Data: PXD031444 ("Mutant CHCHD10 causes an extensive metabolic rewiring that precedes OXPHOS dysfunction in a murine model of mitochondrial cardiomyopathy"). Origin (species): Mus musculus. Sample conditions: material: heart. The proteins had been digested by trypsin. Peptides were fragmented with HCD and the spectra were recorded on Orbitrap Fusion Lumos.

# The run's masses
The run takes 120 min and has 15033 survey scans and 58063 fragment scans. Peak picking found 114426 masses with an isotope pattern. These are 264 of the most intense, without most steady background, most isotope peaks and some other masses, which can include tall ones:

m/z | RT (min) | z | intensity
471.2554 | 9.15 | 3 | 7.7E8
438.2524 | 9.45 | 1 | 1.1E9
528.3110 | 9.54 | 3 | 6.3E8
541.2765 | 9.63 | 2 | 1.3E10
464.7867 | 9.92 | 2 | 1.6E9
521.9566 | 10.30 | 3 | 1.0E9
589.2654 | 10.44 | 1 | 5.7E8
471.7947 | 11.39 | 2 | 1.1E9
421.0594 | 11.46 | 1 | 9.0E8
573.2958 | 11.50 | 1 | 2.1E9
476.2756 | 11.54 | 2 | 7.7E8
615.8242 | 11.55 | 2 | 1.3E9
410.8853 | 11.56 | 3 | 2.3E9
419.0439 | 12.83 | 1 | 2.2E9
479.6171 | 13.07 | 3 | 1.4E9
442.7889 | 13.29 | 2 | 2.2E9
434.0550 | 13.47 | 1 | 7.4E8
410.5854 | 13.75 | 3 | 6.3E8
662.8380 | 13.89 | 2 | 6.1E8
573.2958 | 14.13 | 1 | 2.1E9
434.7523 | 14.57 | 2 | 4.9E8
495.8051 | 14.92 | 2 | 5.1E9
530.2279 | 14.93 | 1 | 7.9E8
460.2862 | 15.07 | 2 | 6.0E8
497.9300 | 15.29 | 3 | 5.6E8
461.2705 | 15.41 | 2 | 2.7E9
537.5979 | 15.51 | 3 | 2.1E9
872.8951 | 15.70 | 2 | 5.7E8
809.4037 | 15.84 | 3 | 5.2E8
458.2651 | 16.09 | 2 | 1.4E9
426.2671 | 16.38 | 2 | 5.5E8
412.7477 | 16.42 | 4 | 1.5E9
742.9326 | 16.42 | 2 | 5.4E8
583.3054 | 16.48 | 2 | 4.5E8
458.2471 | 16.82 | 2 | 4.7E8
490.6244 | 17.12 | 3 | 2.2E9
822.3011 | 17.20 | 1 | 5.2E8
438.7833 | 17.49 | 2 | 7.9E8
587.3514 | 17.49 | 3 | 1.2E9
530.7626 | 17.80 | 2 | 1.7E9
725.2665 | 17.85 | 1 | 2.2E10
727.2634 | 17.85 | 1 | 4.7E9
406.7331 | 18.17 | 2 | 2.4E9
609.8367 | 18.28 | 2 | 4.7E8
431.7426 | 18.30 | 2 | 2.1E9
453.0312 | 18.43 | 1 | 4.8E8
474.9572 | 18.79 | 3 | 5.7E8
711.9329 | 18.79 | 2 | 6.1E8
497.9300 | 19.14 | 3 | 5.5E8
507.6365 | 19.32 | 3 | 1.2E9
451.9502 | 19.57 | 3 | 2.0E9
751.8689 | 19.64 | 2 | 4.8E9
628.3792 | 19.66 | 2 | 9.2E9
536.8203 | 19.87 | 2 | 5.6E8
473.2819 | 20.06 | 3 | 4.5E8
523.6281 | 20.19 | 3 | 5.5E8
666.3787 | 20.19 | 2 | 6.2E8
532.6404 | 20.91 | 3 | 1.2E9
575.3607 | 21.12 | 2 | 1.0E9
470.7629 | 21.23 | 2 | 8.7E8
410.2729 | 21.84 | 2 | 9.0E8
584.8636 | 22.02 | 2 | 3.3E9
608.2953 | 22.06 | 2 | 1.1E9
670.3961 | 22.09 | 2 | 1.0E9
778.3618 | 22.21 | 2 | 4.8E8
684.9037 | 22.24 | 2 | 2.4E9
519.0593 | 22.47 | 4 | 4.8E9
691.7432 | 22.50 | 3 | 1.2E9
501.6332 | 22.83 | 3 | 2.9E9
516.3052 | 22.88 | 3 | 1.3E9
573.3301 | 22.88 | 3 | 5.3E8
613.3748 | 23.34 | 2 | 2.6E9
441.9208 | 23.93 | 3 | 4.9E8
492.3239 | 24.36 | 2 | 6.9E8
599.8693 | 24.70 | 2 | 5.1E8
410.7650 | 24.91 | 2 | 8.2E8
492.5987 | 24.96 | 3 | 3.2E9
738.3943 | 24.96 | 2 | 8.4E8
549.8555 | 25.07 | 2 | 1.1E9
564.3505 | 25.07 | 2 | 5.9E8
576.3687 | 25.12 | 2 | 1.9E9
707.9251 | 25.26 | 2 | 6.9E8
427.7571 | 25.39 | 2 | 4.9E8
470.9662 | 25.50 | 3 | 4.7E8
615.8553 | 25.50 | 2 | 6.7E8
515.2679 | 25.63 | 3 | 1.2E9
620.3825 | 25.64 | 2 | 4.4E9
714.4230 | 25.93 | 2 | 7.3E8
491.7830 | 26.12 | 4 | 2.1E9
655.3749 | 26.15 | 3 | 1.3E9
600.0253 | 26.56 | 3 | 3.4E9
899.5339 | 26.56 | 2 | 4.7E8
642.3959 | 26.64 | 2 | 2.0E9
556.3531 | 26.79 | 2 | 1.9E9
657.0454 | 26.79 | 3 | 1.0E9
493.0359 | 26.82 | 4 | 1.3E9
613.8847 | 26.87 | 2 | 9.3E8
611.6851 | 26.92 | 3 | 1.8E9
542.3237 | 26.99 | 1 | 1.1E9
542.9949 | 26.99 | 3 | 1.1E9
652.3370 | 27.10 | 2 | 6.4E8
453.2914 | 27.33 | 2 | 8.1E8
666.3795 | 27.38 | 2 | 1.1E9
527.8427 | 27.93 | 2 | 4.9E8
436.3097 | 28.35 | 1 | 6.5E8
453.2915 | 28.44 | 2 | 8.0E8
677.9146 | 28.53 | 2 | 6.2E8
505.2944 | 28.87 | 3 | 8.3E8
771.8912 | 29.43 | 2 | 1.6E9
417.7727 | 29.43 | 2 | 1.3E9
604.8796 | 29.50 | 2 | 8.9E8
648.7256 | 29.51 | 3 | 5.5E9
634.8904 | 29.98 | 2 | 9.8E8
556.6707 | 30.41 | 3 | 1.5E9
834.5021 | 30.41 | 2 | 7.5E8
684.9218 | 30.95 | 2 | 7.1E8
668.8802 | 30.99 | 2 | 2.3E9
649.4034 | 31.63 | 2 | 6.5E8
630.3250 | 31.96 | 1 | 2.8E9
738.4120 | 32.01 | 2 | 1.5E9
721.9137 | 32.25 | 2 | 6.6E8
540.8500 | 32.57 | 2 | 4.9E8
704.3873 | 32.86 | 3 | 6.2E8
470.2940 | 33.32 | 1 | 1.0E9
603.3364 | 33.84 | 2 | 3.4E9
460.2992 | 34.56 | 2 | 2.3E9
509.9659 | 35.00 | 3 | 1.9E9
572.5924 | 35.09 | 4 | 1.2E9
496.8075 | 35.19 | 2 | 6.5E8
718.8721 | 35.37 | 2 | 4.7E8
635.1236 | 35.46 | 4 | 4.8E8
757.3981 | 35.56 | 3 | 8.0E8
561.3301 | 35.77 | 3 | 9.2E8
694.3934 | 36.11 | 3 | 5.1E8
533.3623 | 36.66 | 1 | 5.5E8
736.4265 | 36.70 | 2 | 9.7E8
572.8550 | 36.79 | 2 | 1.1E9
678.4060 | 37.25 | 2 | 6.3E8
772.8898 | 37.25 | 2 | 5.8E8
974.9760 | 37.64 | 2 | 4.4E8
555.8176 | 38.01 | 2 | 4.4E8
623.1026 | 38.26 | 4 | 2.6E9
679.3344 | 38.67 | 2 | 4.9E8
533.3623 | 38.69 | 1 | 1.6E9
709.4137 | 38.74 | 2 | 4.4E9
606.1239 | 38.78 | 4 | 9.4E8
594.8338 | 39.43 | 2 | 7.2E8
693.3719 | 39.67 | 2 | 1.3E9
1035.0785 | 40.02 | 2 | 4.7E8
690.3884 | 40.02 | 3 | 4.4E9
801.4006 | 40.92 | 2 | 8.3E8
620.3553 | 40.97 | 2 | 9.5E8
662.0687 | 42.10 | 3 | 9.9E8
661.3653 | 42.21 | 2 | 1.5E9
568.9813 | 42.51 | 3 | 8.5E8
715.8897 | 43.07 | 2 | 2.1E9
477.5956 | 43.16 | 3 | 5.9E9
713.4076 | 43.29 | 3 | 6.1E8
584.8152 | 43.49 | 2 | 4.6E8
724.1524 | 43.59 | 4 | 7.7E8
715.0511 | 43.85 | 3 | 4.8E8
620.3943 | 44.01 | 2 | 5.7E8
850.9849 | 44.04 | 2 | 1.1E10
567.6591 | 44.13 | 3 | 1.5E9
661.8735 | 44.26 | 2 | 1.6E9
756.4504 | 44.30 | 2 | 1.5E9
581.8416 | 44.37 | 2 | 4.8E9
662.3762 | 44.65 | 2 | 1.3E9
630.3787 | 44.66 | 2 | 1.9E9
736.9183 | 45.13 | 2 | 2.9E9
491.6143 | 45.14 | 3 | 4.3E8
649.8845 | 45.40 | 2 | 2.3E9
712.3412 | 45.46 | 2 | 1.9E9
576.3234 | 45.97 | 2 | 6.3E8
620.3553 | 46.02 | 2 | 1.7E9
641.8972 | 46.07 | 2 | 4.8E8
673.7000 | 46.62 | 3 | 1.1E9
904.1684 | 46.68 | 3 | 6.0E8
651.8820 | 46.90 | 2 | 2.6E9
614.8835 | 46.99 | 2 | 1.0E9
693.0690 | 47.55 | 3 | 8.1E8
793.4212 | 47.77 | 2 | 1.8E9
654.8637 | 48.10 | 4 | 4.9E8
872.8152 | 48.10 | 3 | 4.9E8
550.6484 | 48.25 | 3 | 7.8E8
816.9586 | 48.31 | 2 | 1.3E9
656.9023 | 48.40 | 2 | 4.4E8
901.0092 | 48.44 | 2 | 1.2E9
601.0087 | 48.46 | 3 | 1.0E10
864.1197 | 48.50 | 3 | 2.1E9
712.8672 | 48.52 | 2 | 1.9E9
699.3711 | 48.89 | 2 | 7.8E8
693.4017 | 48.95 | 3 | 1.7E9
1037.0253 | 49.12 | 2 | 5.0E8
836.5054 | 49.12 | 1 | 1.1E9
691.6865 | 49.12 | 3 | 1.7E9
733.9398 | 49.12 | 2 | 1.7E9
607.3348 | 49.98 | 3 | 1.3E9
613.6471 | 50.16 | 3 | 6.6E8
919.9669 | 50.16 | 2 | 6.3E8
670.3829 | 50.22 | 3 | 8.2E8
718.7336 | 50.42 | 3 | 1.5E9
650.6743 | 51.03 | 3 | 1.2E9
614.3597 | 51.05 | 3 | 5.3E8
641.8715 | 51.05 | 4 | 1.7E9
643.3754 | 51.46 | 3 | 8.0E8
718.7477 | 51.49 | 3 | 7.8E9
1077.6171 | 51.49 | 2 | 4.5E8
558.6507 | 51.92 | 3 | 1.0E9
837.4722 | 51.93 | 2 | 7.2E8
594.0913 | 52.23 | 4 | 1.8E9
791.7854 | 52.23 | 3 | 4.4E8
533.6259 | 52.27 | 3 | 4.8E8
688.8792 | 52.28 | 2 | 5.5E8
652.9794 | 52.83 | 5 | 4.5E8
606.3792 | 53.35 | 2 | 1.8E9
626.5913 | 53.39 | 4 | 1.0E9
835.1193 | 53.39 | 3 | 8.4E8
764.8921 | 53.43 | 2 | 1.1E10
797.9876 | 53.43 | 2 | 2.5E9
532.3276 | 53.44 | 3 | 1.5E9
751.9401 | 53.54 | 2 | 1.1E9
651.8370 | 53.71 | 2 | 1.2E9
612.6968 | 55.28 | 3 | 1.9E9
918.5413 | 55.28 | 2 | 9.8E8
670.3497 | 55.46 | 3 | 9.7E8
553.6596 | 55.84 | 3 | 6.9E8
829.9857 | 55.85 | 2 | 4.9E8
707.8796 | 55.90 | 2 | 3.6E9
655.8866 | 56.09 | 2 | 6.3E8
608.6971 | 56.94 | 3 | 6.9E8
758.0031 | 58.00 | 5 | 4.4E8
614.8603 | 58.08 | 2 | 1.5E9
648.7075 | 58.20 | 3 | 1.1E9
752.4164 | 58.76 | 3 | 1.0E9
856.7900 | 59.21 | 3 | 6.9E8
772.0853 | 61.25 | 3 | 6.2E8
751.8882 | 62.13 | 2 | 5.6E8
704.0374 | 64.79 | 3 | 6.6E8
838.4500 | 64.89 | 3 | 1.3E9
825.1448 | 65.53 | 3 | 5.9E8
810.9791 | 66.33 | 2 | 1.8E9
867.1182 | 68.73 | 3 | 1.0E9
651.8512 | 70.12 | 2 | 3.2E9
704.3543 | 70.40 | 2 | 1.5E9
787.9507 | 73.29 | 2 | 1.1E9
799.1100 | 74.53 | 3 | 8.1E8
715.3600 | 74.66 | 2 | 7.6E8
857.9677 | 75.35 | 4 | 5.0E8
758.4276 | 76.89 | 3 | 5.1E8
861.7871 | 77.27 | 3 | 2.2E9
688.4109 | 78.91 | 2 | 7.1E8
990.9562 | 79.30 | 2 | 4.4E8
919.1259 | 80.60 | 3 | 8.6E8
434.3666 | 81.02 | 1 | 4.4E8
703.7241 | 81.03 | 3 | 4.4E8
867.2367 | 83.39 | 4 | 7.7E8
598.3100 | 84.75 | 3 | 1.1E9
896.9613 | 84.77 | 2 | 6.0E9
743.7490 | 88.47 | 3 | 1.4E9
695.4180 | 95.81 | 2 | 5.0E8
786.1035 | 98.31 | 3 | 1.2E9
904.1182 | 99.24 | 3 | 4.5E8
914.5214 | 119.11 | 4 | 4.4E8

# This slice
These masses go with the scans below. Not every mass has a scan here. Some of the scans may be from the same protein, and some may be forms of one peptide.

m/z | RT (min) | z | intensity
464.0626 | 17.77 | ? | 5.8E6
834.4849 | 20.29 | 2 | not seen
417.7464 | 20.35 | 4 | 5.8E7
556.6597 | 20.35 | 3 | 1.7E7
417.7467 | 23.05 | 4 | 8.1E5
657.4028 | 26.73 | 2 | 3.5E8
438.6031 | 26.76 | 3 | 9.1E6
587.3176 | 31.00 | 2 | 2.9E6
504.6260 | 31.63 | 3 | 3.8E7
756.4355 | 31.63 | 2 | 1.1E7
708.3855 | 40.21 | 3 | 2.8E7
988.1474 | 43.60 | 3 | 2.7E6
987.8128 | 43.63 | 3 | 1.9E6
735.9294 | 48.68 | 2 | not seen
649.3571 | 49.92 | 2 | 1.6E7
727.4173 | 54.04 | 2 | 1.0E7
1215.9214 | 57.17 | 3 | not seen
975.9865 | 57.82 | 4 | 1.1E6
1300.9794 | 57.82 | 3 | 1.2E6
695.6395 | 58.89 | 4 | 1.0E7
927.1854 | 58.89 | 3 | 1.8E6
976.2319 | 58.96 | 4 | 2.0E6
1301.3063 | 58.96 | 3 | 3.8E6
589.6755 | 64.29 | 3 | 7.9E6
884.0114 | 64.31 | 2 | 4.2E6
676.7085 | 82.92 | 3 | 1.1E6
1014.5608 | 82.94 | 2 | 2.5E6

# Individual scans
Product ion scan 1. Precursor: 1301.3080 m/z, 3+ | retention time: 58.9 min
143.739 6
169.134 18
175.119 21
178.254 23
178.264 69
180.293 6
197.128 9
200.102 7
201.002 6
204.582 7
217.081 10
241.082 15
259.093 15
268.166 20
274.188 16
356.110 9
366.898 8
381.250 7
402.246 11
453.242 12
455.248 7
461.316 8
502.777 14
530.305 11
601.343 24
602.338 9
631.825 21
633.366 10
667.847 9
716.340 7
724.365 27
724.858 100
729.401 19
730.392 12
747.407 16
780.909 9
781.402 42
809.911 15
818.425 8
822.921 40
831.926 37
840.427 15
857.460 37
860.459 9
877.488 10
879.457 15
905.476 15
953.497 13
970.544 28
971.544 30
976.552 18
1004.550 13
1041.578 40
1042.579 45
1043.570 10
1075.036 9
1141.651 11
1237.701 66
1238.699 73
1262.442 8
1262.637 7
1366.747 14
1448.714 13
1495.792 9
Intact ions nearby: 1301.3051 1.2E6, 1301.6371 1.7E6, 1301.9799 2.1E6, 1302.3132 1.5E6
Ion assignments:
175.119,y1 +R
274.188,y2 +V
402.246,y3 +Q
530.305,y4 +Q
601.343,y5 +A
729.401,y6 +Q
857.460,y7 +Q
970.544,y8 +L
1041.578,y9 +A
1237.701,y11 +PV
1366.747,y12 +E
1495.792,y13 +E
461.316,b1 +[+304.2071]-R
633.366,b3 +GN[+0.9840]
747.407,b4 +N
905.476,b6 +SA
453.242,b6++
1004.550,b7 +V
502.777,b7++
1262.637,b10 +GSN
631.825,b10++
1448.714,b12 +AD
724.858,b12++
781.402,b13++ +L
831.926,b14++ +T
840.427,y7-NH3
716.340,b12-NH3++
822.921,b14-H2O++
879.457,b15-H2O++
877.488,a6
976.552,a7
169.134,int(PV-CO)
197.128,int(PV)
200.102,int(QA)
241.082,int(EE-H2O)
259.093,int(EE)
268.166,int(PVA)
381.250,int(PVAL)
971.544,y8 M+1
1042.579,y9 M+1
1238.699,y11 M+1
Sequence: [+304.2071]-RGN[+0.9840]NSAVGSNADLTIEEDEEEEPVALQQAQQVR
Estimated probability: 0.80
Competing matches: [+304.2071]-RGNN[+0.9840]SAVGSNADLTIEEDEEEEPVALQQAQQVR [0.15]
Protein: Caveolae-associated protein 2 (Cavin2, Q63918)

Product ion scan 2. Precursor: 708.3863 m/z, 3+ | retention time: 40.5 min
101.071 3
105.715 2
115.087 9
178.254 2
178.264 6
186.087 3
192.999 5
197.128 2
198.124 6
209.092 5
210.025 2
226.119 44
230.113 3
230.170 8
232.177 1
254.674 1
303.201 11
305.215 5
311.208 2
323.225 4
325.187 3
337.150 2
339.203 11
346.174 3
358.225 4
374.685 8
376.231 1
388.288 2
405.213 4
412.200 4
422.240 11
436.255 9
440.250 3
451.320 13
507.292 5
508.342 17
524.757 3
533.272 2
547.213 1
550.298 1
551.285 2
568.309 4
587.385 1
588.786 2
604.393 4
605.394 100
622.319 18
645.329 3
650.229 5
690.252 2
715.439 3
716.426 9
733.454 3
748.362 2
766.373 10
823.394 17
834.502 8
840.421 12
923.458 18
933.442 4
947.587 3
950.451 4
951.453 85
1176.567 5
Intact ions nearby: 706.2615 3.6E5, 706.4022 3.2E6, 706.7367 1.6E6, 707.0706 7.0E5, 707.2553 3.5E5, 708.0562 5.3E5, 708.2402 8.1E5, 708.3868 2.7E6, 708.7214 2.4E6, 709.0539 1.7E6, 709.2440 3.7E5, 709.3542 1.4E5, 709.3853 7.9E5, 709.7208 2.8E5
Ion assignments:
451.320,y1 +K[+304.2071]
508.342,y2 +G
254.674,y2++
605.394,y3 +P
303.201,y3++
733.454,y4 +Q
834.502,y5 +T
947.587,y6 +L
436.255,b1 +[+304.2071]-M
507.292,b2 +A
622.319,b3 +D
766.373,b5 +SG
823.394,b6 +G
951.453,b7 +Q
1176.567,b9 +PQ
587.385,y3-H2O
715.439,y4-H2O
716.426,y4-NH3
748.362,b5-H2O
933.442,b7-H2O
923.458,a7
186.087,int(GQ)
198.124,int(QP-CO)
226.119,int(QP)
230.113,int(TQ)
339.203,int(PQL)
440.250,int(PQLT)
568.309,int(PQLTQ)
101.071,Q immonium
305.215,whole tag
Sequence: [+304.2071]-MADSGGQPQLTQPGK[+304.2071]
Estimated probability: 0.99
Protein: Protein NDRG2 (Ndrg2, Q9QYG0)

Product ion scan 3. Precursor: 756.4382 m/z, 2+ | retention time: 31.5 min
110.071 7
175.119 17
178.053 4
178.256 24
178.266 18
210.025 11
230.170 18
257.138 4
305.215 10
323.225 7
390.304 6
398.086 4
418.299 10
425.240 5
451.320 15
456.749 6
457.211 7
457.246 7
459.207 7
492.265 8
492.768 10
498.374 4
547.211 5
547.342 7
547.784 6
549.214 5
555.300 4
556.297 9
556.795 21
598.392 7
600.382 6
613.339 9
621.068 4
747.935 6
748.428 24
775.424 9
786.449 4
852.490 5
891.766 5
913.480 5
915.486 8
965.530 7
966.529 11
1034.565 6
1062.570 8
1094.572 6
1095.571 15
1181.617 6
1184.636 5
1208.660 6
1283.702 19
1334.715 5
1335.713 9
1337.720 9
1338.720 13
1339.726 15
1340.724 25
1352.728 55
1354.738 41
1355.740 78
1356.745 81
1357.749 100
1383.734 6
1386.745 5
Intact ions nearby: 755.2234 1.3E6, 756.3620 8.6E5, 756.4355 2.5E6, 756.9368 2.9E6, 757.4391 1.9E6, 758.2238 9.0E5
Ion assignments:
175.119,y1 +R
600.382,y5
965.530,y8 +NNH
1094.572,y9 +E
547.784,y9++
418.299,b1 +[+304.2071]-L
547.342,b2 +E
775.424,b4 +NN
456.749,b5++ +H
492.265,b6++ +A
556.297,b7++ +Q
390.304,a1
110.071,H immonium
305.215,whole tag
457.246,b5++ M+1
Sequence: [+304.2071]-LENNHAQLLR
Estimated probability: 0.90
Protein: Caveolae-associated protein 2 (Cavin2, Q63918)

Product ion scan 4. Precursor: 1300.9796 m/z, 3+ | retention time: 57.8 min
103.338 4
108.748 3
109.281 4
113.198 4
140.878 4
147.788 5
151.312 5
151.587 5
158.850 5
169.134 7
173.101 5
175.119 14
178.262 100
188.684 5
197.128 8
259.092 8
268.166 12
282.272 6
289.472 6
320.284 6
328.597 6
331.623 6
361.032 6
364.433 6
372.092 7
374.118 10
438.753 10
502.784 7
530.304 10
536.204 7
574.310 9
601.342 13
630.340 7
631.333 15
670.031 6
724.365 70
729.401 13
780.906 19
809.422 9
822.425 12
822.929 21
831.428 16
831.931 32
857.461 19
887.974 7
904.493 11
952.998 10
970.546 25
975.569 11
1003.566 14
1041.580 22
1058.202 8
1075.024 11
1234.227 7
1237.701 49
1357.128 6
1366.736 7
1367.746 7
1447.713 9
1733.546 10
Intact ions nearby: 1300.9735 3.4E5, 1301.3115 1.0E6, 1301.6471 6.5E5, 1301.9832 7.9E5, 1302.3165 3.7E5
Ion assignments:
175.119,y1 +R
530.304,y4 +QQV
601.342,y5 +A
729.401,y6 +Q
857.461,y7 +Q
970.546,y8 +L
1041.580,y9 +A
1237.701,y11 +PV
1366.736,y12 +E
904.493,b6
1003.566,b7 +V
574.310,b9++ +GS
631.333,b10++ +N
1447.713,b12 +AD
724.365,b12++
780.906,b13++ +L
831.428,b14++ +T
887.974,b15++ +I
822.425,b14-H2O++
975.569,a7
169.134,int(PV-CO)
197.128,int(PV)
259.092,int(EE)
268.166,int(PVA)
374.118,int(EED)
822.929,b14-H2O++ M+1
831.931,b14++ M+1
1367.746,y12 M+1
Sequence: [+304.2071]-RGNNSAVGSNADLTIEEDEEEEPVALQQAQQVR
Estimated probability: 0.99
Protein: Caveolae-associated protein 2 (Cavin2, Q63918)

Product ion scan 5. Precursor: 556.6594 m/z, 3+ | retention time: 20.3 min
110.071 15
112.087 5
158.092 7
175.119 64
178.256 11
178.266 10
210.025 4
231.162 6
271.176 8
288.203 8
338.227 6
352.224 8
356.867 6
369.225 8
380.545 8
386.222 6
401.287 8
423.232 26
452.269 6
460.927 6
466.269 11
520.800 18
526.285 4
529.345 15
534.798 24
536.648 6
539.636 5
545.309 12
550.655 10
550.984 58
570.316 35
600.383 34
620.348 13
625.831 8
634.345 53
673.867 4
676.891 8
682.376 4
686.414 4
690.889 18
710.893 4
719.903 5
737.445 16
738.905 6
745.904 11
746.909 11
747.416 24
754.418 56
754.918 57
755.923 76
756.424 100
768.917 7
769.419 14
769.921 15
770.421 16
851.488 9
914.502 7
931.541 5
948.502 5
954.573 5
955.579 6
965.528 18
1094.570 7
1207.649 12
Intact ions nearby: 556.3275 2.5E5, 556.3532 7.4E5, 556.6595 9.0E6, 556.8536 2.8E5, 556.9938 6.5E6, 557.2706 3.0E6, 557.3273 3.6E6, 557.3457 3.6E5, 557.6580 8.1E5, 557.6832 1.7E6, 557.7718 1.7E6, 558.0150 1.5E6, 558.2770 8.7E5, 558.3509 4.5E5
Compared with scan 3, this peptide measures about 156.09 Da heavier. Recurring here: scan 3's y1, y5, y8 and y9. Shifted by that mass, divided by the ion's charge: scan 3's b5++ to 534.798 (b6++ here), b6++ to 570.316 (b7++ here), b7++ to 634.345 (b8++ here).
Ion assignments:
175.119,y1 +R
288.203,y2 +L
401.287,y3 +L
529.345,y4 +Q
600.383,y5 +A
737.445,y6 +H
369.225,y6++
851.488,y7 +N
965.528,y8 +N
1094.570,y9 +E
1207.649,y10 +L
231.162,b1++ +[+304.2071]-R
352.224,b3++ +LE
466.269,b5++ +NN
534.798,b6++ +H
570.316,b7++ +A
634.345,b8++ +Q
690.889,b9++ +L
158.092,y1-NH3
271.176,y2-NH3
948.502,y8-NH3
686.414,b3-NH3
914.502,b5-NH3
526.285,b6-NH3++
625.831,b8-NH3++
682.376,b9-NH3++
550.655,parent-H2O+++
550.984,parent-NH3+++
110.071,H immonium
112.087,R-NH3 immonium
Sequence: [+304.2071]-RLENNHAQLLR
Estimated probability: 0.99
Protein: Caveolae-associated protein 2 (Cavin2, Q63918)

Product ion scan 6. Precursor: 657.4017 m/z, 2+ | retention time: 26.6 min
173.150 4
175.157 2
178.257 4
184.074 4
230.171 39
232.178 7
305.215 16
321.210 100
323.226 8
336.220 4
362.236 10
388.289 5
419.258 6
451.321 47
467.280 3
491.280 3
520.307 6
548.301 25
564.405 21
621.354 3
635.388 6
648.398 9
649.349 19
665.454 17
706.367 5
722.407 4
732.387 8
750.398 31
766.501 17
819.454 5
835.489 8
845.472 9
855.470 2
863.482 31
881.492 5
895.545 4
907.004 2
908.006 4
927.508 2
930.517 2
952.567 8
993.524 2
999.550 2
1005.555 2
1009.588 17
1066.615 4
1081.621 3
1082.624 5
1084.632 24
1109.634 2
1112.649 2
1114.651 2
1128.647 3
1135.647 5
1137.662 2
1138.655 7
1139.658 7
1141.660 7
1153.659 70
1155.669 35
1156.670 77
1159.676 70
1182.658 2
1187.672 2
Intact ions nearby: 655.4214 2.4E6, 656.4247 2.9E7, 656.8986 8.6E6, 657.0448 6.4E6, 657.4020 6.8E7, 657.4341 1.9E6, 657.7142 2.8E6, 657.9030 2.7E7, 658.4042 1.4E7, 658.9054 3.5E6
Ion assignments:
451.321,y1 +K[+304.2071]
564.405,y2 +L
665.454,y3 +T
766.501,y4 +T
895.545,y5 +E
952.567,y6 +G
362.236,b1 +[+304.2071]-G
419.258,b2 +G
548.301,b3 +E
649.349,b4 +T
750.398,b5 +T
863.482,b6 +L
732.387,b5-H2O
845.472,b6-H2O
520.307,a3
621.354,a4
722.407,a5
835.489,a6
648.398,parent-H2O++
305.215,whole tag
Sequence: [+304.2071]-GGETTLK[+304.2071]
Estimated probability: 0.99
Protein: Protein NDRG2 (Ndrg2, Q9QYG0)

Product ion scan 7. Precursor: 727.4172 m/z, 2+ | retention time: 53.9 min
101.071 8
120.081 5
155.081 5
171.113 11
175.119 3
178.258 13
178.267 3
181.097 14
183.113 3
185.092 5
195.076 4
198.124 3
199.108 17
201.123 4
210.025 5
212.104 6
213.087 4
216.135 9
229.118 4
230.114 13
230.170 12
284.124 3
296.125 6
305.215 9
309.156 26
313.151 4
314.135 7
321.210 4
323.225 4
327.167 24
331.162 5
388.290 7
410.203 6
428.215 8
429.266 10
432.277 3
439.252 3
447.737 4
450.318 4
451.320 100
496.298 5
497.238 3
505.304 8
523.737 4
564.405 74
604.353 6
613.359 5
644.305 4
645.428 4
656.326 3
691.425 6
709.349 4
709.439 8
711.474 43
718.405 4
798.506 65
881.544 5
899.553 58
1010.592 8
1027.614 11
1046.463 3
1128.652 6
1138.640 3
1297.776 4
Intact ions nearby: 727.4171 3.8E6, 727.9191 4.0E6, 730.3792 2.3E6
Ion assignments:
451.320,y1 +K[+304.2071]
564.405,y2 +L
711.474,y3 +F
798.506,y4 +S
899.553,y5 +T
1027.614,y6 +Q
1128.652,y7 +T
613.359,y8++ +P
229.118,b2 +LD
656.326,b6
881.544,y5-H2O
1010.592,y6-NH3
505.304,y6-H2O++
604.353,y8-H2O++
201.123,a2
718.405,parent-H2O++
171.113,int(PT-CO)
181.097,int(PT-H2O)
185.092,int(DP-CO)
199.108,int(PT)
212.104,int(TQ-H2O)
213.087,int(DP)
230.114,int(TQ)
296.125,int(DPT-H2O)
309.156,int(PTQ-H2O)
313.151,int(TQT-H2O)
314.135,int(DPT)
327.167,int(PTQ)
331.162,int(TQT)
428.215,int(PTQT)
101.071,Q immonium
120.081,F immonium
305.215,whole tag
Sequence: LDPTQTSFLK[+304.2071]
Estimated probability: 0.99
Protein: Protein NDRG2 (Ndrg2, Q9QYG0)

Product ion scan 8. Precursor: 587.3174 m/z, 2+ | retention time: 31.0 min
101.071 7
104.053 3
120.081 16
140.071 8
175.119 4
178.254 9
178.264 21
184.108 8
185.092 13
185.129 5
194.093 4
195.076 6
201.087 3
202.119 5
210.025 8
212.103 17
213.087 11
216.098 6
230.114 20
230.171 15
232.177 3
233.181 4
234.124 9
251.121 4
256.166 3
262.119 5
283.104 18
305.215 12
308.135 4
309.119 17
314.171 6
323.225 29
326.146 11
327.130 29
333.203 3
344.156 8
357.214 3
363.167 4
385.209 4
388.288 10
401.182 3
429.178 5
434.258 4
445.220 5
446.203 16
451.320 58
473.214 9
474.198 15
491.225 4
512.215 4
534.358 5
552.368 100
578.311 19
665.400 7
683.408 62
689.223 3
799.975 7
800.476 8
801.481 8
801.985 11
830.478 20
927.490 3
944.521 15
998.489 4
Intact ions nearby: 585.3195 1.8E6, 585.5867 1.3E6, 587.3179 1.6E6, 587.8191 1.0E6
Ion assignments:
451.320,y1 +K[+304.2071]
552.368,y2 +T
683.408,y3 +M
830.478,y4 +F
944.521,y5 +N
230.114,b2 +QT
344.156,b3 +N
491.225,b4 +F
534.358,y2-H2O
665.400,y3-H2O
927.490,y5-NH3
212.103,b2-H2O
213.087,b2-NH3
326.146,b3-H2O
327.130,b3-NH3
473.214,b4-H2O
474.198,b4-NH3
101.071,a1
202.119,a2
578.311,parent-H2O++
216.098,int(TN)
234.124,int(NF-CO)
262.119,int(NF)
363.167,int(TNF)
104.053,M immonium
120.081,F immonium
305.215,whole tag
Sequence: QTNFMTK[+304.2071]
Estimated probability: 0.99
Protein: Tyrosine--tRNA ligase, cytoplasmic (Yars1, Q91WQ3)

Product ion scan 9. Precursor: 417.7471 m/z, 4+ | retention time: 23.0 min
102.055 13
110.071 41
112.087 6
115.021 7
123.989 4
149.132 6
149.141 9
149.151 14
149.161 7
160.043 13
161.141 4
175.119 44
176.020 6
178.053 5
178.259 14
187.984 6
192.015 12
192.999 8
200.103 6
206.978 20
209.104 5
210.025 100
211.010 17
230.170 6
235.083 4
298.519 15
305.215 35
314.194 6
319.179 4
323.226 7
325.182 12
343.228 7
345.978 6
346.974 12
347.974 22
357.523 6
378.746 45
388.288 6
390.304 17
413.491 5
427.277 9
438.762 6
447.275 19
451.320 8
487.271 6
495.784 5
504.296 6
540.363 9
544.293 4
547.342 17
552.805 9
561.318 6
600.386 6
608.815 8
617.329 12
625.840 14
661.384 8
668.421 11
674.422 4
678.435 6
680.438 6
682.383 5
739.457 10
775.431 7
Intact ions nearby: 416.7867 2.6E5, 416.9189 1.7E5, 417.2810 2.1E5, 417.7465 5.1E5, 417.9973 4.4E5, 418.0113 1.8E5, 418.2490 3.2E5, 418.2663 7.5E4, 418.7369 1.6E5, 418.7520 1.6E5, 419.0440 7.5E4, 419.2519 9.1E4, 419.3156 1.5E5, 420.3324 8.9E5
Relative to scan 3, the neutral mass is about 156.10 Da heavier. Recurring here: scan 3's b2, b4 and y1. Shifted by that mass, divided by the ion's charge: scan 3's y9++ to 625.840 (y10++ here).
Ion assignments:
175.119,y1 +R
343.228,y5++
378.746,y6++ +A
447.275,y7++ +H
298.519,y7+++
504.296,y8++ +N
561.318,y9++ +N
625.840,y10++ +E
547.342,b2 +[+304.2071]-LE
661.384,b3 +N
775.431,b4 +N
314.194,y2-NH3
427.277,y3-NH3
540.363,y4-NH3
668.421,y5-NH3
739.457,y6-NH3
438.762,y7-NH3++
495.784,y8-NH3++
552.805,y9-NH3++
617.329,y10-NH3++
390.304,a1
413.491,parent-NH3++++
200.103,int(AQ)
209.104,int(HA)
102.055,E immonium
110.071,H immonium
112.087,R-NH3 immonium
305.215,whole tag
Sequence: [+304.2071]-LENNHAQLLRR
Estimated probability: 0.99
Protein: Caveolae-associated protein 2 (Cavin2, Q63918)

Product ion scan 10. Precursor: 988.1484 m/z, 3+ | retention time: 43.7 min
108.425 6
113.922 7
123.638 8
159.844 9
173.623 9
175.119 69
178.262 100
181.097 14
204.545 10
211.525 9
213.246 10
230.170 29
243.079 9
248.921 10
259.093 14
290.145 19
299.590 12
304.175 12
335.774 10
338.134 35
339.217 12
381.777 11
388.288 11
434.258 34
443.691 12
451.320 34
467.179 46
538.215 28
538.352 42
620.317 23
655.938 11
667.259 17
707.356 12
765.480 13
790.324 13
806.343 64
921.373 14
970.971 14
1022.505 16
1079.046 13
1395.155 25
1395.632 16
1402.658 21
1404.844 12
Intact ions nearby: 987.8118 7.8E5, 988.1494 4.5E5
Ion assignments:
175.119,y1 +R
290.145,y2 +D
806.343,y6
921.373,y7 +D
434.258,b1 +[+304.2071]-E
620.317,b3 +GE
707.356,b4 +S
1022.505,b7 +SVE
Sequence: [+304.2071]-EGESSVENETK[+304.2071]LEDQMQEDR as its M+1 isotope
Estimated probability: 0.80
Competing matches: [+304.2071]-EGESSVEN[+0.9840]ETK[+304.2071]LEDQMQEDR [0.10]
Protein: Caveolae-associated protein 2 (Cavin2, Q63918)

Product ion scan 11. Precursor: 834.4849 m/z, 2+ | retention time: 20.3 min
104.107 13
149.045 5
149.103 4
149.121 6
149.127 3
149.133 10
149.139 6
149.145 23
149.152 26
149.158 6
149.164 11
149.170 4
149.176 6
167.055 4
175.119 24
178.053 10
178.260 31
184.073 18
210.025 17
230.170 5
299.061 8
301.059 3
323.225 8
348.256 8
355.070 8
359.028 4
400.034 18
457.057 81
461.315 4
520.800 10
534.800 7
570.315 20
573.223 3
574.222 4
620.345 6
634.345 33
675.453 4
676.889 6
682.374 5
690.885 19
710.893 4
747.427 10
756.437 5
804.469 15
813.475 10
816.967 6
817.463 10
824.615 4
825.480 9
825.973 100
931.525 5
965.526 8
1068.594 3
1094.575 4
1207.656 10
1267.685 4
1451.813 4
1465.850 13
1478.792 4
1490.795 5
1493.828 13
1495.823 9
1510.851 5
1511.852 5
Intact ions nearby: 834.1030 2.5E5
The same neutral mass as scan 5, in a different charge state and at about the same time. Shared peaks include scan 5's b6++, b7++, b8++, b9++, y1, y8, y9 and y10.
Ion assignments:
175.119,y1 +R
965.526,y8
1094.575,y9 +E
1207.656,y10 +L
461.315,b1 +[+304.2071]-R
931.525,b5
1068.594,b6 +H
534.800,b6++
570.315,b7++ +A
1267.685,b8 +Q
634.345,b8++
690.885,b9++ +L
1493.828,b10 +L
747.427,b10++
682.374,b9-NH3++
675.453,a3
1465.850,a10
825.480,parent-H2O++
825.973,parent-NH3++
Sequence: [+304.2071]-RLENNHAQLLR
Estimated probability: 0.99
Protein: Caveolae-associated protein 2 (Cavin2, Q63918)

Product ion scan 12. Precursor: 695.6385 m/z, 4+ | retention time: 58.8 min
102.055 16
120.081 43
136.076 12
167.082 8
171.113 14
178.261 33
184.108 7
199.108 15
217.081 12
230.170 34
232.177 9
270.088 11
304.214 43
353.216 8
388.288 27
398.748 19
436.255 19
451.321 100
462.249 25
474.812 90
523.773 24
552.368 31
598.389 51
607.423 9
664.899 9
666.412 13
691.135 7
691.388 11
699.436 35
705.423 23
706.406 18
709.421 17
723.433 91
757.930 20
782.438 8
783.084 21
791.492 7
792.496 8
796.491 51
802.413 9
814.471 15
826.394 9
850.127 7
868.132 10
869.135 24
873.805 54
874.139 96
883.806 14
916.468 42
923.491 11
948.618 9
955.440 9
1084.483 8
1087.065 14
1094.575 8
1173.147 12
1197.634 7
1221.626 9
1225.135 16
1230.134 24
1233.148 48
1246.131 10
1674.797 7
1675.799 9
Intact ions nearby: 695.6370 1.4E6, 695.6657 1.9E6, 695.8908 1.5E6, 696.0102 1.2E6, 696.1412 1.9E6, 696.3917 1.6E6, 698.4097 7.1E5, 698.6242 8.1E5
Ion assignments:
451.321,y1 +K[+304.2071]
607.423,y2 +R
304.214,y2++
948.618,y5 +LLD
474.812,y5++
436.255,b1 +[+304.2071]-M
826.394,b5
955.440,b6 +E
1084.483,b7 +E
802.413,b9++ +SK[+304.2071]
916.468,b11++ +ID
1087.065,b14++ +LLD
705.423,y3-NH3
353.216,y3-NH3++
691.135,parent-H2O++++
691.388,parent-NH3++++
102.055,E immonium
Sequence: [+304.2071]-MSSSEEESK[+304.2071]IDLLDRK[+304.2071]
Estimated probability: 0.99
Protein: Tyrosine--tRNA ligase, cytoplasmic (Yars1, Q91WQ3)

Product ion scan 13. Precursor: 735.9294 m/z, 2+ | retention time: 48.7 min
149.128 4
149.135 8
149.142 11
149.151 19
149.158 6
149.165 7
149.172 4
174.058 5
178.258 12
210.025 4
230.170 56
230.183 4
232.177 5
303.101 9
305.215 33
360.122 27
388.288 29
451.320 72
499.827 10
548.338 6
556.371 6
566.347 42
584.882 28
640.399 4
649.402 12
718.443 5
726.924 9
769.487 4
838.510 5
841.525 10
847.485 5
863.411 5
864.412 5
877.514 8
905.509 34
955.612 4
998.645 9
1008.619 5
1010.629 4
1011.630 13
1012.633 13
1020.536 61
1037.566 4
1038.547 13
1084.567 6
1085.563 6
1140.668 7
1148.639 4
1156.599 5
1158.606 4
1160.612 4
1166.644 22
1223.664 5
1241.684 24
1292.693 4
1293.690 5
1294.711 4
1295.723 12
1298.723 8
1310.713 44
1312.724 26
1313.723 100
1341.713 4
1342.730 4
Ion assignments:
451.320,y1 +K[+304.2071]
566.347,y2 +D
998.645,y3 +K[+304.2071]
556.371,y4++ +L
584.882,y5++ +G
649.402,y6++ +E
174.058,b1 +[+42.0106]-M
303.101,b2 +E
360.122,b3 +G
905.509,b5 +LK[+304.2071]
1020.536,b6 +D
548.338,y2-H2O
640.399,y6-H2O++
877.514,a5
726.924,parent-H2O++
718.443,int(GLK[+304.2071]D)
305.215,whole tag
Sequence: [+42.0106]-MEGLK[+304.2071]DK[+304.2071]
Estimated probability: 0.99
Protein: Vacuolar protein sorting-associated protein 37C (Vps37c, Q8R105)

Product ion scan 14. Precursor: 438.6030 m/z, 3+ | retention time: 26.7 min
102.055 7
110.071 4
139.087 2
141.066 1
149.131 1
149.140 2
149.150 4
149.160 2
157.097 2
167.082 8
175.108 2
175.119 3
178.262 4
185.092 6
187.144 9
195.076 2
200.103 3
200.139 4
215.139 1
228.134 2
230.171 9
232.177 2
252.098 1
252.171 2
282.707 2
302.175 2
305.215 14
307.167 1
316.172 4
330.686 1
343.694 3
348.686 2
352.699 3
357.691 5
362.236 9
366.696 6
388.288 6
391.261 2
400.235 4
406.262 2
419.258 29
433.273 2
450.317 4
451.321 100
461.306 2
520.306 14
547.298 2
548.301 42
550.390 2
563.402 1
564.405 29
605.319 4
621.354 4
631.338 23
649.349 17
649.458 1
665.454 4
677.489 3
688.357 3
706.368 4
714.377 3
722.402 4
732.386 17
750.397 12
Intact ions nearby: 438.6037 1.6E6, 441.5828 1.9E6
Same neutral mass as scan 6, at another charge and at about the same time. Recurring here: that scan's b1, b2, b3, b4, b5, y1, y2 and y3.
Ion assignments:
451.321,y1 +K[+304.2071]
564.405,y2 +L
282.707,y2++
665.454,y3 +T
362.236,b1 +[+304.2071]-G
419.258,b2 +G
548.301,b3 +E
649.349,b4 +T
750.397,b5 +T
631.338,b4-H2O
732.386,b5-H2O
391.261,a2
520.306,a3
621.354,a4
722.402,a5
187.144,int(TL-CO)
215.139,int(TL)
102.055,E immonium
305.215,whole tag
Sequence: [+304.2071]-GGETTLK[+304.2071]
Estimated probability: 0.98
Protein: Protein NDRG2 (Ndrg2, Q9QYG0)

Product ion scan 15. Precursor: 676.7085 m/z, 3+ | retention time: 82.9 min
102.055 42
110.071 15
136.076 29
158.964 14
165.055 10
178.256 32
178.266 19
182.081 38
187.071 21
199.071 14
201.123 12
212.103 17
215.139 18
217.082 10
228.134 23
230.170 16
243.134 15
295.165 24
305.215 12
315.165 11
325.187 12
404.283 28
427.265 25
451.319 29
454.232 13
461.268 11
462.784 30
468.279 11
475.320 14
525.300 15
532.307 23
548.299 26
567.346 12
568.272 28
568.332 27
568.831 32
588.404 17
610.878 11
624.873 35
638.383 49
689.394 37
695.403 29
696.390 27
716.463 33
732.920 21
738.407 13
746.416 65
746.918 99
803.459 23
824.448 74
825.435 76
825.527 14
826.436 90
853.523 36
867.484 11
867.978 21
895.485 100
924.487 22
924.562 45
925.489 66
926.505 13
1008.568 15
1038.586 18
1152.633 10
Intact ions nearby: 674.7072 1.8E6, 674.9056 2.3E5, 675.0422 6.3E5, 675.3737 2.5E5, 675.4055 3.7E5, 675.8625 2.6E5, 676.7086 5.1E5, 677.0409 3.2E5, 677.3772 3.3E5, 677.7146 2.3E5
Ion assignments:
182.081,y1 +Y
295.165,y2 +L
475.320,b2 +[+304.2071]-GI
588.404,b3 +I
716.463,b4 +Q
853.523,b5 +H
427.265,b5++
924.562,b6 +A
462.784,b6++
568.332,b8++ +PN
624.873,b9++ +L
689.394,b10++ +E
746.416,b11++ +N
867.484,b13++ +IE
825.435,y14-NH3++
825.527,a5
325.187,int(PNL)
454.232,int(PNLE)
568.272,int(PNLEN)
102.055,E immonium
110.071,H immonium
136.076,Y immonium
305.215,whole tag
568.831,b8++ M+1
746.918,b11++ M+1
Sequence: [+304.2071]-GIIQHAPNLENIELY
Estimated probability: 0.99
Protein: Protein NDRG2 (Ndrg2, Q9QYG0)

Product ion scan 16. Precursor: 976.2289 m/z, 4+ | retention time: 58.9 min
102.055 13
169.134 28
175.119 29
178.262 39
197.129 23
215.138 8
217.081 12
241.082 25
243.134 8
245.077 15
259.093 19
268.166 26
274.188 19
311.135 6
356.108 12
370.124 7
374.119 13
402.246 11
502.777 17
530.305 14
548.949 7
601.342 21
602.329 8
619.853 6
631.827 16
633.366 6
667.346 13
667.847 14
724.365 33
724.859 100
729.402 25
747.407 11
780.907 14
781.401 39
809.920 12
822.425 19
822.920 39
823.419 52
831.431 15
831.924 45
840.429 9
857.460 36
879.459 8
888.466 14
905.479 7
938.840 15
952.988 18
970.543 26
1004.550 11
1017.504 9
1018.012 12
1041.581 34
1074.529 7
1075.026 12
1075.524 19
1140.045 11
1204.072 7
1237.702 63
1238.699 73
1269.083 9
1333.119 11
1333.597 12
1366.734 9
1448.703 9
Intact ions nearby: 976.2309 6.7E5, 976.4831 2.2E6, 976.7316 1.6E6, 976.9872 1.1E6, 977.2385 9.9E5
Compared with scan 4, this peptide measures about 0.97 Da heavier. Shared peaks include that scan's y4, y5, y6, y7, y8, y9, y11 and y12. Shifted by that mass, divided by the ion's charge: that scan's b6 to 905.479, b7 to 1004.550, b10++ to 631.827, b12 to 1448.703, b12++ to 724.859.
Ion assignments:
175.119,y1 +R
274.188,y2 +V
402.246,y3 +Q
530.305,y4 +Q
601.342,y5 +A
729.402,y6 +Q
857.460,y7 +Q
970.543,y8 +L
1041.581,y9 +A
1237.702,y11 +PV
1366.734,y12 +E
633.366,b3 +[+304.2071]-RGN[+0.9840]
747.407,b4 +N
905.479,b6 +SA
1004.550,b7 +V
502.777,b7++
631.827,b10++ +GSN
667.346,b11++ +A
1448.703,b12 +D
724.859,b12++
781.401,b13++ +L
831.924,b14++ +T
888.466,b15++ +I
952.988,b16++ +E
1017.504,b17++ +E
1075.026,b18++ +D
1204.072,b20++ +EE
1333.119,b22++ +EE
840.429,y7-NH3
822.920,b14-H2O++
823.419,b14-NH3++
879.459,b15-H2O++
169.134,int(PV-CO)
197.129,int(PV)
215.138,int(LT)
217.081,int(ED-CO)
241.082,int(EE-H2O)
243.134,int(IE)
245.077,int(ED)
259.093,int(EE)
268.166,int(PVA)
356.108,int(EED-H2O)
374.119,int(EED)
102.055,E immonium
667.847,b11++ M+1
1018.012,b17++ M+1
1075.524,b18++ M+1
1238.699,y11 M+1
Sequence: [+304.2071]-RGN[+0.9840]NSAVGSNADLTIEEDEEEEPVALQQAQQVR
Estimated probability: 0.85
Competing matches: [+304.2071]-RGNN[+0.9840]SAVGSNADLTIEEDEEEEPVALQQAQQVR [0.10]
Protein: Caveolae-associated protein 2 (Cavin2, Q63918)

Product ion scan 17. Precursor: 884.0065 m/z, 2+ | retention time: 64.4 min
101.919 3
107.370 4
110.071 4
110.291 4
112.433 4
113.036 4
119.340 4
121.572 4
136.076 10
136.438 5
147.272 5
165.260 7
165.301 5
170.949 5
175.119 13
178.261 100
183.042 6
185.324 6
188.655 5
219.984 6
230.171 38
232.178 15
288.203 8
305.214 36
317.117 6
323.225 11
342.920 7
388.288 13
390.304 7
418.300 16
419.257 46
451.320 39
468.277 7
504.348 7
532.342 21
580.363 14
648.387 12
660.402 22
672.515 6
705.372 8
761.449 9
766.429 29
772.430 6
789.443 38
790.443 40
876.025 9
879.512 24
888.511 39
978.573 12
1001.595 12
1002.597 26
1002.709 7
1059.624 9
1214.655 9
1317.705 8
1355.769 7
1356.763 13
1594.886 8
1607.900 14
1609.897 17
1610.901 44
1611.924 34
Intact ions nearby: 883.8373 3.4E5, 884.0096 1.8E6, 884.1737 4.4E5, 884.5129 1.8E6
Ion assignments:
451.320,y1 +K[+304.2071]
580.363,y2 +E
766.429,y4 +GE
879.512,y5 +L
978.573,y6 +V
419.257,b1 +[+304.2071]-N
532.342,b2 +L
660.402,b3 +Q
789.443,b4 +E
888.511,b5 +V
1001.595,b6 +L
504.348,a2
761.449,a4
305.214,whole tag
Sequence: [+304.2071]-NLQEVLGEEK[+304.2071]
Estimated probability: 0.90
Protein: Tyrosine--tRNA ligase, cytoplasmic (Yars1, Q91WQ3)

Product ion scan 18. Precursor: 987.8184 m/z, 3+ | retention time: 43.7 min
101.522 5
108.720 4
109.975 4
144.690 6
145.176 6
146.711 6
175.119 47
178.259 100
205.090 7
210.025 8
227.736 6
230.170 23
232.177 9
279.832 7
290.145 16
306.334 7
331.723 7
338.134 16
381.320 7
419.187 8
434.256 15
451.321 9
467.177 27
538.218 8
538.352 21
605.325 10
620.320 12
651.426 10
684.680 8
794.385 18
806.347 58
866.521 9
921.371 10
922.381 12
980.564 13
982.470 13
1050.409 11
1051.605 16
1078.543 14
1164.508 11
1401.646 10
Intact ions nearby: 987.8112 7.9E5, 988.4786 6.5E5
Ion assignments:
175.119,y1 +R
290.145,y2 +D
419.187,y3 +E
806.347,y6 +QMQ
921.371,y7 +D
1050.409,y8 +E
434.256,b1 +[+304.2071]-E
620.320,b3 +GE
794.385,b5 +SS
1078.543,b14++
922.381,y7 M+1
Sequence: [+304.2071]-EGESSVENETK[+304.2071]LEDQMQEDR
Estimated probability: 0.90
Protein: Caveolae-associated protein 2 (Cavin2, Q63918)

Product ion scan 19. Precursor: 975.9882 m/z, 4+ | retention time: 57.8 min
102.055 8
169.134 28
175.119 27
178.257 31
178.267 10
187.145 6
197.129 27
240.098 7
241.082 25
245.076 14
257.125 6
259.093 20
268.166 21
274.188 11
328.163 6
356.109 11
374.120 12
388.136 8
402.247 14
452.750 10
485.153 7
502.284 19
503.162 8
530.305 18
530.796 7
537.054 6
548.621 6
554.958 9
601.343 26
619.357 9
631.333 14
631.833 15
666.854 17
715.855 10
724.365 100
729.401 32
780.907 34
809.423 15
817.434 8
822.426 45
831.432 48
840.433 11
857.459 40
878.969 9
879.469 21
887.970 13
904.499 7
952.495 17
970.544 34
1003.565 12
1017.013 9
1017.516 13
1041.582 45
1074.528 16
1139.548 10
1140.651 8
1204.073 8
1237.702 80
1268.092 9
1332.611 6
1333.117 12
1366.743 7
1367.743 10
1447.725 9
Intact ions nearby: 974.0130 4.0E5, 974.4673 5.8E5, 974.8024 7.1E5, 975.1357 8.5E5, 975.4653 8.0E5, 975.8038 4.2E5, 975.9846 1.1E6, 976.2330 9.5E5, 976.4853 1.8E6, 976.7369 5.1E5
The same neutral mass as scan 4, in a different charge state and at about the same time. Shared peaks include that scan's y4, y5, y6, y7, y8, y9, y11 and y12.
Ion assignments:
175.119,y1 +R
274.188,y2 +V
402.247,y3 +Q
530.305,y4 +Q
601.343,y5 +A
729.401,y6 +Q
857.459,y7 +Q
970.544,y8 +L
1041.582,y9 +A
1140.651,y10 +V
1237.702,y11 +P
619.357,y11++
1366.743,y12 +E
904.499,b6
452.750,b6++
1003.565,b7 +V
502.284,b7++
530.796,b8++ +G
631.333,b10++ +SN
666.854,b11++ +A
1447.725,b12 +D
724.365,b12++
780.907,b13++ +L
831.432,b14++ +T
887.970,b15++ +I
952.495,b16++ +E
1017.013,b17++ +E
1074.528,b18++ +D
1268.092,b21++ +EEE
1332.611,b22++ +E
840.433,y7-NH3
715.855,b12-NH3++
822.426,b14-H2O++
878.969,b15-H2O++
879.469,b15-NH3++
169.134,int(PV-CO)
197.129,int(PV)
241.082,int(EE-H2O)
245.076,int(ED)
257.125,int(QQ)
259.093,int(EE)
268.166,int(PVA)
328.163,int(QQA)
356.109,int(EED-H2O)
374.120,int(EED)
388.136,int(EEE)
503.162,int(EEDE)
102.055,E immonium
631.833,b10++ M+1
1017.516,b17++ M+1
1333.117,b22++ M+1
1367.743,y12 M+1
Sequence: [+304.2071]-RGNNSAVGSNADLTIEEDEEEEPVALQQAQQVR
Estimated probability: 0.99
Protein: Caveolae-associated protein 2 (Cavin2, Q63918)

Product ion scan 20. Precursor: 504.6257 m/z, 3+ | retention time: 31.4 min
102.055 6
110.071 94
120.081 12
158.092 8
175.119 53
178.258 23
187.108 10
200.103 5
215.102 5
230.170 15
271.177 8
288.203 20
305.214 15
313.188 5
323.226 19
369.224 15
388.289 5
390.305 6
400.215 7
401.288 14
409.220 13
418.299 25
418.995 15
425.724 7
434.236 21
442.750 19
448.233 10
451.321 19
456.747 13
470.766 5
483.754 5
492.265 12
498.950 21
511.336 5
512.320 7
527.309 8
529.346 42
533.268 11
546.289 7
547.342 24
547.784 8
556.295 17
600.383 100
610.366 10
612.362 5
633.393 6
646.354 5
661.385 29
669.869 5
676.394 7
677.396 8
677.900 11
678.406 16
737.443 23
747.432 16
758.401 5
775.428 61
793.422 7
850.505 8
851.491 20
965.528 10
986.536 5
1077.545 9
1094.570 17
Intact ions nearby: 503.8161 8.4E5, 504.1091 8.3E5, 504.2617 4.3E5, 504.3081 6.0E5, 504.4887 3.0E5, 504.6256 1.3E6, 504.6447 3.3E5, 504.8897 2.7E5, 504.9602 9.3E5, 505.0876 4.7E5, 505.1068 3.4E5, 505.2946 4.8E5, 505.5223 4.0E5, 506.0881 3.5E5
Same neutral mass as scan 3, in a different charge state and at about the same time. Shared peaks include scan 3's b5++, b6++, b7++, y1, y5, y8, y9 and y9++.
Ion assignments:
175.119,y1 +R
288.203,y2 +L
401.288,y3 +L
529.346,y4 +Q
600.383,y5 +A
737.443,y6 +H
369.224,y6++
851.491,y7 +N
965.528,y8 +N
1094.570,y9 +E
547.784,y9++
418.299,b1 +[+304.2071]-L
547.342,b2 +E
661.385,b3 +N
775.428,b4 +N
456.747,b5++ +H
492.265,b6++ +A
556.295,b7++ +Q
158.092,y1-NH3
271.177,y2-NH3
511.336,y4-H2O
512.320,y4-NH3
1077.545,y9-NH3
758.401,b4-NH3
448.233,b5-NH3++
483.754,b6-NH3++
390.305,a1
633.393,a3
747.432,a4
498.950,parent-NH3+++
200.103,int(AQ)
313.188,int(AQL)
102.055,E immonium
110.071,H immonium
305.214,whole tag
Sequence: [+304.2071]-LENNHAQLLR
Estimated probability: 0.99
Protein: Caveolae-associated protein 2 (Cavin2, Q63918)

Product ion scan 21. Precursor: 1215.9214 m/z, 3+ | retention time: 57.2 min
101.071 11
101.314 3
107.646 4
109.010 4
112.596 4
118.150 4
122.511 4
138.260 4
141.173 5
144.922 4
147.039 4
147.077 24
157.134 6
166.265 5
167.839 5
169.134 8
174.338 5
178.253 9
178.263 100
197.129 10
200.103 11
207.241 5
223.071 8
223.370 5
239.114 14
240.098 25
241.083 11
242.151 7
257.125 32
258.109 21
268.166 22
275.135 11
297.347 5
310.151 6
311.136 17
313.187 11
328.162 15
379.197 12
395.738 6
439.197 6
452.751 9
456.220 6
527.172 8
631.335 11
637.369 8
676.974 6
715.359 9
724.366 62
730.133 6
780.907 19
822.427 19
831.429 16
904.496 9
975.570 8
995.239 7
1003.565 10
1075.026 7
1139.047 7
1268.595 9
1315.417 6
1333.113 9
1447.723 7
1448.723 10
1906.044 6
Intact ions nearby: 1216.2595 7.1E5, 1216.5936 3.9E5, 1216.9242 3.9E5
Compared with scan 4, the neutral mass is about 255.17 Da lighter. Recurring here: that scan's b6, b7, b10++, b12, b12++, b13++ and b14++. Moved by the same mass: that scan's y4 to 275.135 (y2 here).
Ion assignments:
147.077,y1 +Q
275.135,y2 +Q
904.496,b6
452.751,b6++
1003.565,b7 +V
631.335,b10++ +GSN
1447.723,b12 +AD
724.366,b12++
780.907,b13++ +L
831.429,b14++ +T
1139.047,b19++
257.125,y2-H2O
258.109,y2-NH3
328.162,y3-H2O
456.220,y4-H2O
715.359,b12-H2O++
822.427,b14-H2O++
975.570,a7
268.166,int(PVA)
313.187,int(ALQ)
637.369,int(PVALQQ)
101.071,Q immonium
1448.723,b12 M+1
Sequence: [+304.2071]-RGNNSAVGSNADLTIEEDEEEEPVALQQAQQ
Estimated probability: 0.90
Protein: Caveolae-associated protein 2 (Cavin2, Q63918)

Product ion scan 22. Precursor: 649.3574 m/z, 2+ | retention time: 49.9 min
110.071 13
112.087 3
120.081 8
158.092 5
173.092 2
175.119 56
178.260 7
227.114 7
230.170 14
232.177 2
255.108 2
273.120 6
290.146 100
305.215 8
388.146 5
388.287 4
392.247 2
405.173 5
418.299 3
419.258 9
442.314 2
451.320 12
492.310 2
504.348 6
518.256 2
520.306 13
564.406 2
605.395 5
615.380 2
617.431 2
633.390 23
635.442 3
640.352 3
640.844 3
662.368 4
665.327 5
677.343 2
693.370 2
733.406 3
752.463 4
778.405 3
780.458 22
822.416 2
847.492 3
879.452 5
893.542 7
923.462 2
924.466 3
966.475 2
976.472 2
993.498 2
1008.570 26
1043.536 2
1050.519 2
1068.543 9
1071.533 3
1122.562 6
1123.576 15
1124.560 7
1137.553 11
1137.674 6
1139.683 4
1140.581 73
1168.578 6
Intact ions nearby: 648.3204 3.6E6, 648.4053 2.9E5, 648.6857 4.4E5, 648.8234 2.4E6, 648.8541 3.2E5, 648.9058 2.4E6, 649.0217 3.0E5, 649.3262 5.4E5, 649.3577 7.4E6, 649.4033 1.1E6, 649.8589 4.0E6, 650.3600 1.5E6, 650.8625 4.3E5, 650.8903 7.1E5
Ion assignments:
175.119,y1 +R
290.146,y2 +D
405.173,y3 +D
518.256,y4 +I
665.327,y5 +F
778.405,y6 +L
879.452,y7 +T
419.258,b1 +[+304.2071]-N
520.306,b2 +T
633.390,b3 +L
780.458,b4 +F
893.542,b5 +I
1008.570,b6 +D
158.092,y1-NH3
273.120,y2-NH3
388.146,y3-NH3
615.380,b3-H2O
492.310,a2
605.395,a3
752.463,a4
640.352,parent-H2O++
640.844,parent-NH3++
112.087,R-NH3 immonium
120.081,F immonium
305.215,whole tag
Sequence: [+304.2071]-NTLFIDDR
Estimated probability: 0.99
Protein: Acid ceramidase (Asah1, Q9WV54)

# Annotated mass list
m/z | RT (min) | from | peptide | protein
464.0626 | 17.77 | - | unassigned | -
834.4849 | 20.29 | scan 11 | [+304.2071]-RLENNHAQLLR | Cavin2
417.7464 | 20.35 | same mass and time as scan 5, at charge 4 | [+304.2071]-RLENNHAQLLR | Cavin2
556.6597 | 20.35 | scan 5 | [+304.2071]-RLENNHAQLLR | Cavin2
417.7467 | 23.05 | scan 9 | [+304.2071]-LENNHAQLLRR | Cavin2
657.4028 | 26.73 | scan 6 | [+304.2071]-GGETTLK[+304.2071] | Ndrg2
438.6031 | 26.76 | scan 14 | [+304.2071]-GGETTLK[+304.2071] | Ndrg2
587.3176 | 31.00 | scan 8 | QTNFMTK[+304.2071] | Yars1
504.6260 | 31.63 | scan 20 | [+304.2071]-LENNHAQLLR | Cavin2
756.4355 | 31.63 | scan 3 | [+304.2071]-LENNHAQLLR | Cavin2
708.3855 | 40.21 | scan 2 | [+304.2071]-MADSGGQPQLTQPGK[+304.2071] | Ndrg2
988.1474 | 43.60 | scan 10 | [+304.2071]-EGESSVENETK[+304.2071]LEDQMQEDR as its M+1 isotope (uncertain) | Cavin2
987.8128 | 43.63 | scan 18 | [+304.2071]-EGESSVENETK[+304.2071]LEDQMQEDR | Cavin2
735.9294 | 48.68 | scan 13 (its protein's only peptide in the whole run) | [+42.0106]-MEGLK[+304.2071]DK[+304.2071] | Vps37c (rests on one peptide)
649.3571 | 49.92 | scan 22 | [+304.2071]-NTLFIDDR | Asah1
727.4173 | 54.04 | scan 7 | LDPTQTSFLK[+304.2071] | Ndrg2
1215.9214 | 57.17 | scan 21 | [+304.2071]-RGNNSAVGSNADLTIEEDEEEEPVALQQAQQ | Cavin2
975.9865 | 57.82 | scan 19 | [+304.2071]-RGNNSAVGSNADLTIEEDEEEEPVALQQAQQVR | Cavin2
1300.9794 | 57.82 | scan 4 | [+304.2071]-RGNNSAVGSNADLTIEEDEEEEPVALQQAQQVR | Cavin2
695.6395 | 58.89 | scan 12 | [+304.2071]-MSSSEEESK[+304.2071]IDLLDRK[+304.2071] | Yars1
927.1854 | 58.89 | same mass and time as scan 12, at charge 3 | [+304.2071]-MSSSEEESK[+304.2071]IDLLDRK[+304.2071] | Yars1
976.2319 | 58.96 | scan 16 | [+304.2071]-RGN[+0.9840]NSAVGSNADLTIEEDEEEEPVALQQAQQVR (site uncertain) | Cavin2
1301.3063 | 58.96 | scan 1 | [+304.2071]-RGN[+0.9840]NSAVGSNADLTIEEDEEEEPVALQQAQQVR (site uncertain) | Cavin2
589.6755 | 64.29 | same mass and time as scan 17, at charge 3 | [+304.2071]-NLQEVLGEEK[+304.2071] | Yars1
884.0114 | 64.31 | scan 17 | [+304.2071]-NLQEVLGEEK[+304.2071] | Yars1
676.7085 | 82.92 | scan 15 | [+304.2071]-GIIQHAPNLENIELY | Ndrg2
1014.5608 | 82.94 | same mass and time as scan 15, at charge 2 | [+304.2071]-GIIQHAPNLENIELY | Ndrg2

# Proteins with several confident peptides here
- Scans 1, 3, 4, 5, 9, 10, 11, 16, 18, 19, 20 and 21: 6 peptides of Caveolae-associated protein 2 (Cavin2, Q63918). These scans cover residues 141-152, 304-323 and 355-387 of its 418 residues.
- Scans 2, 6, 7, 14 and 15: 4 peptides of Protein NDRG2 (Ndrg2, Q9QYG0). These scans cover residues 219-233, 248-254 and 278-302 of its 371 residues.
- Scans 8, 12 and 17: 3 peptides of Tyrosine--tRNA ligase, cytoplasmic (Yars1, Q91WQ3). These scans cover residues 17-26, 223-238 and 507-513 of its 528 residues.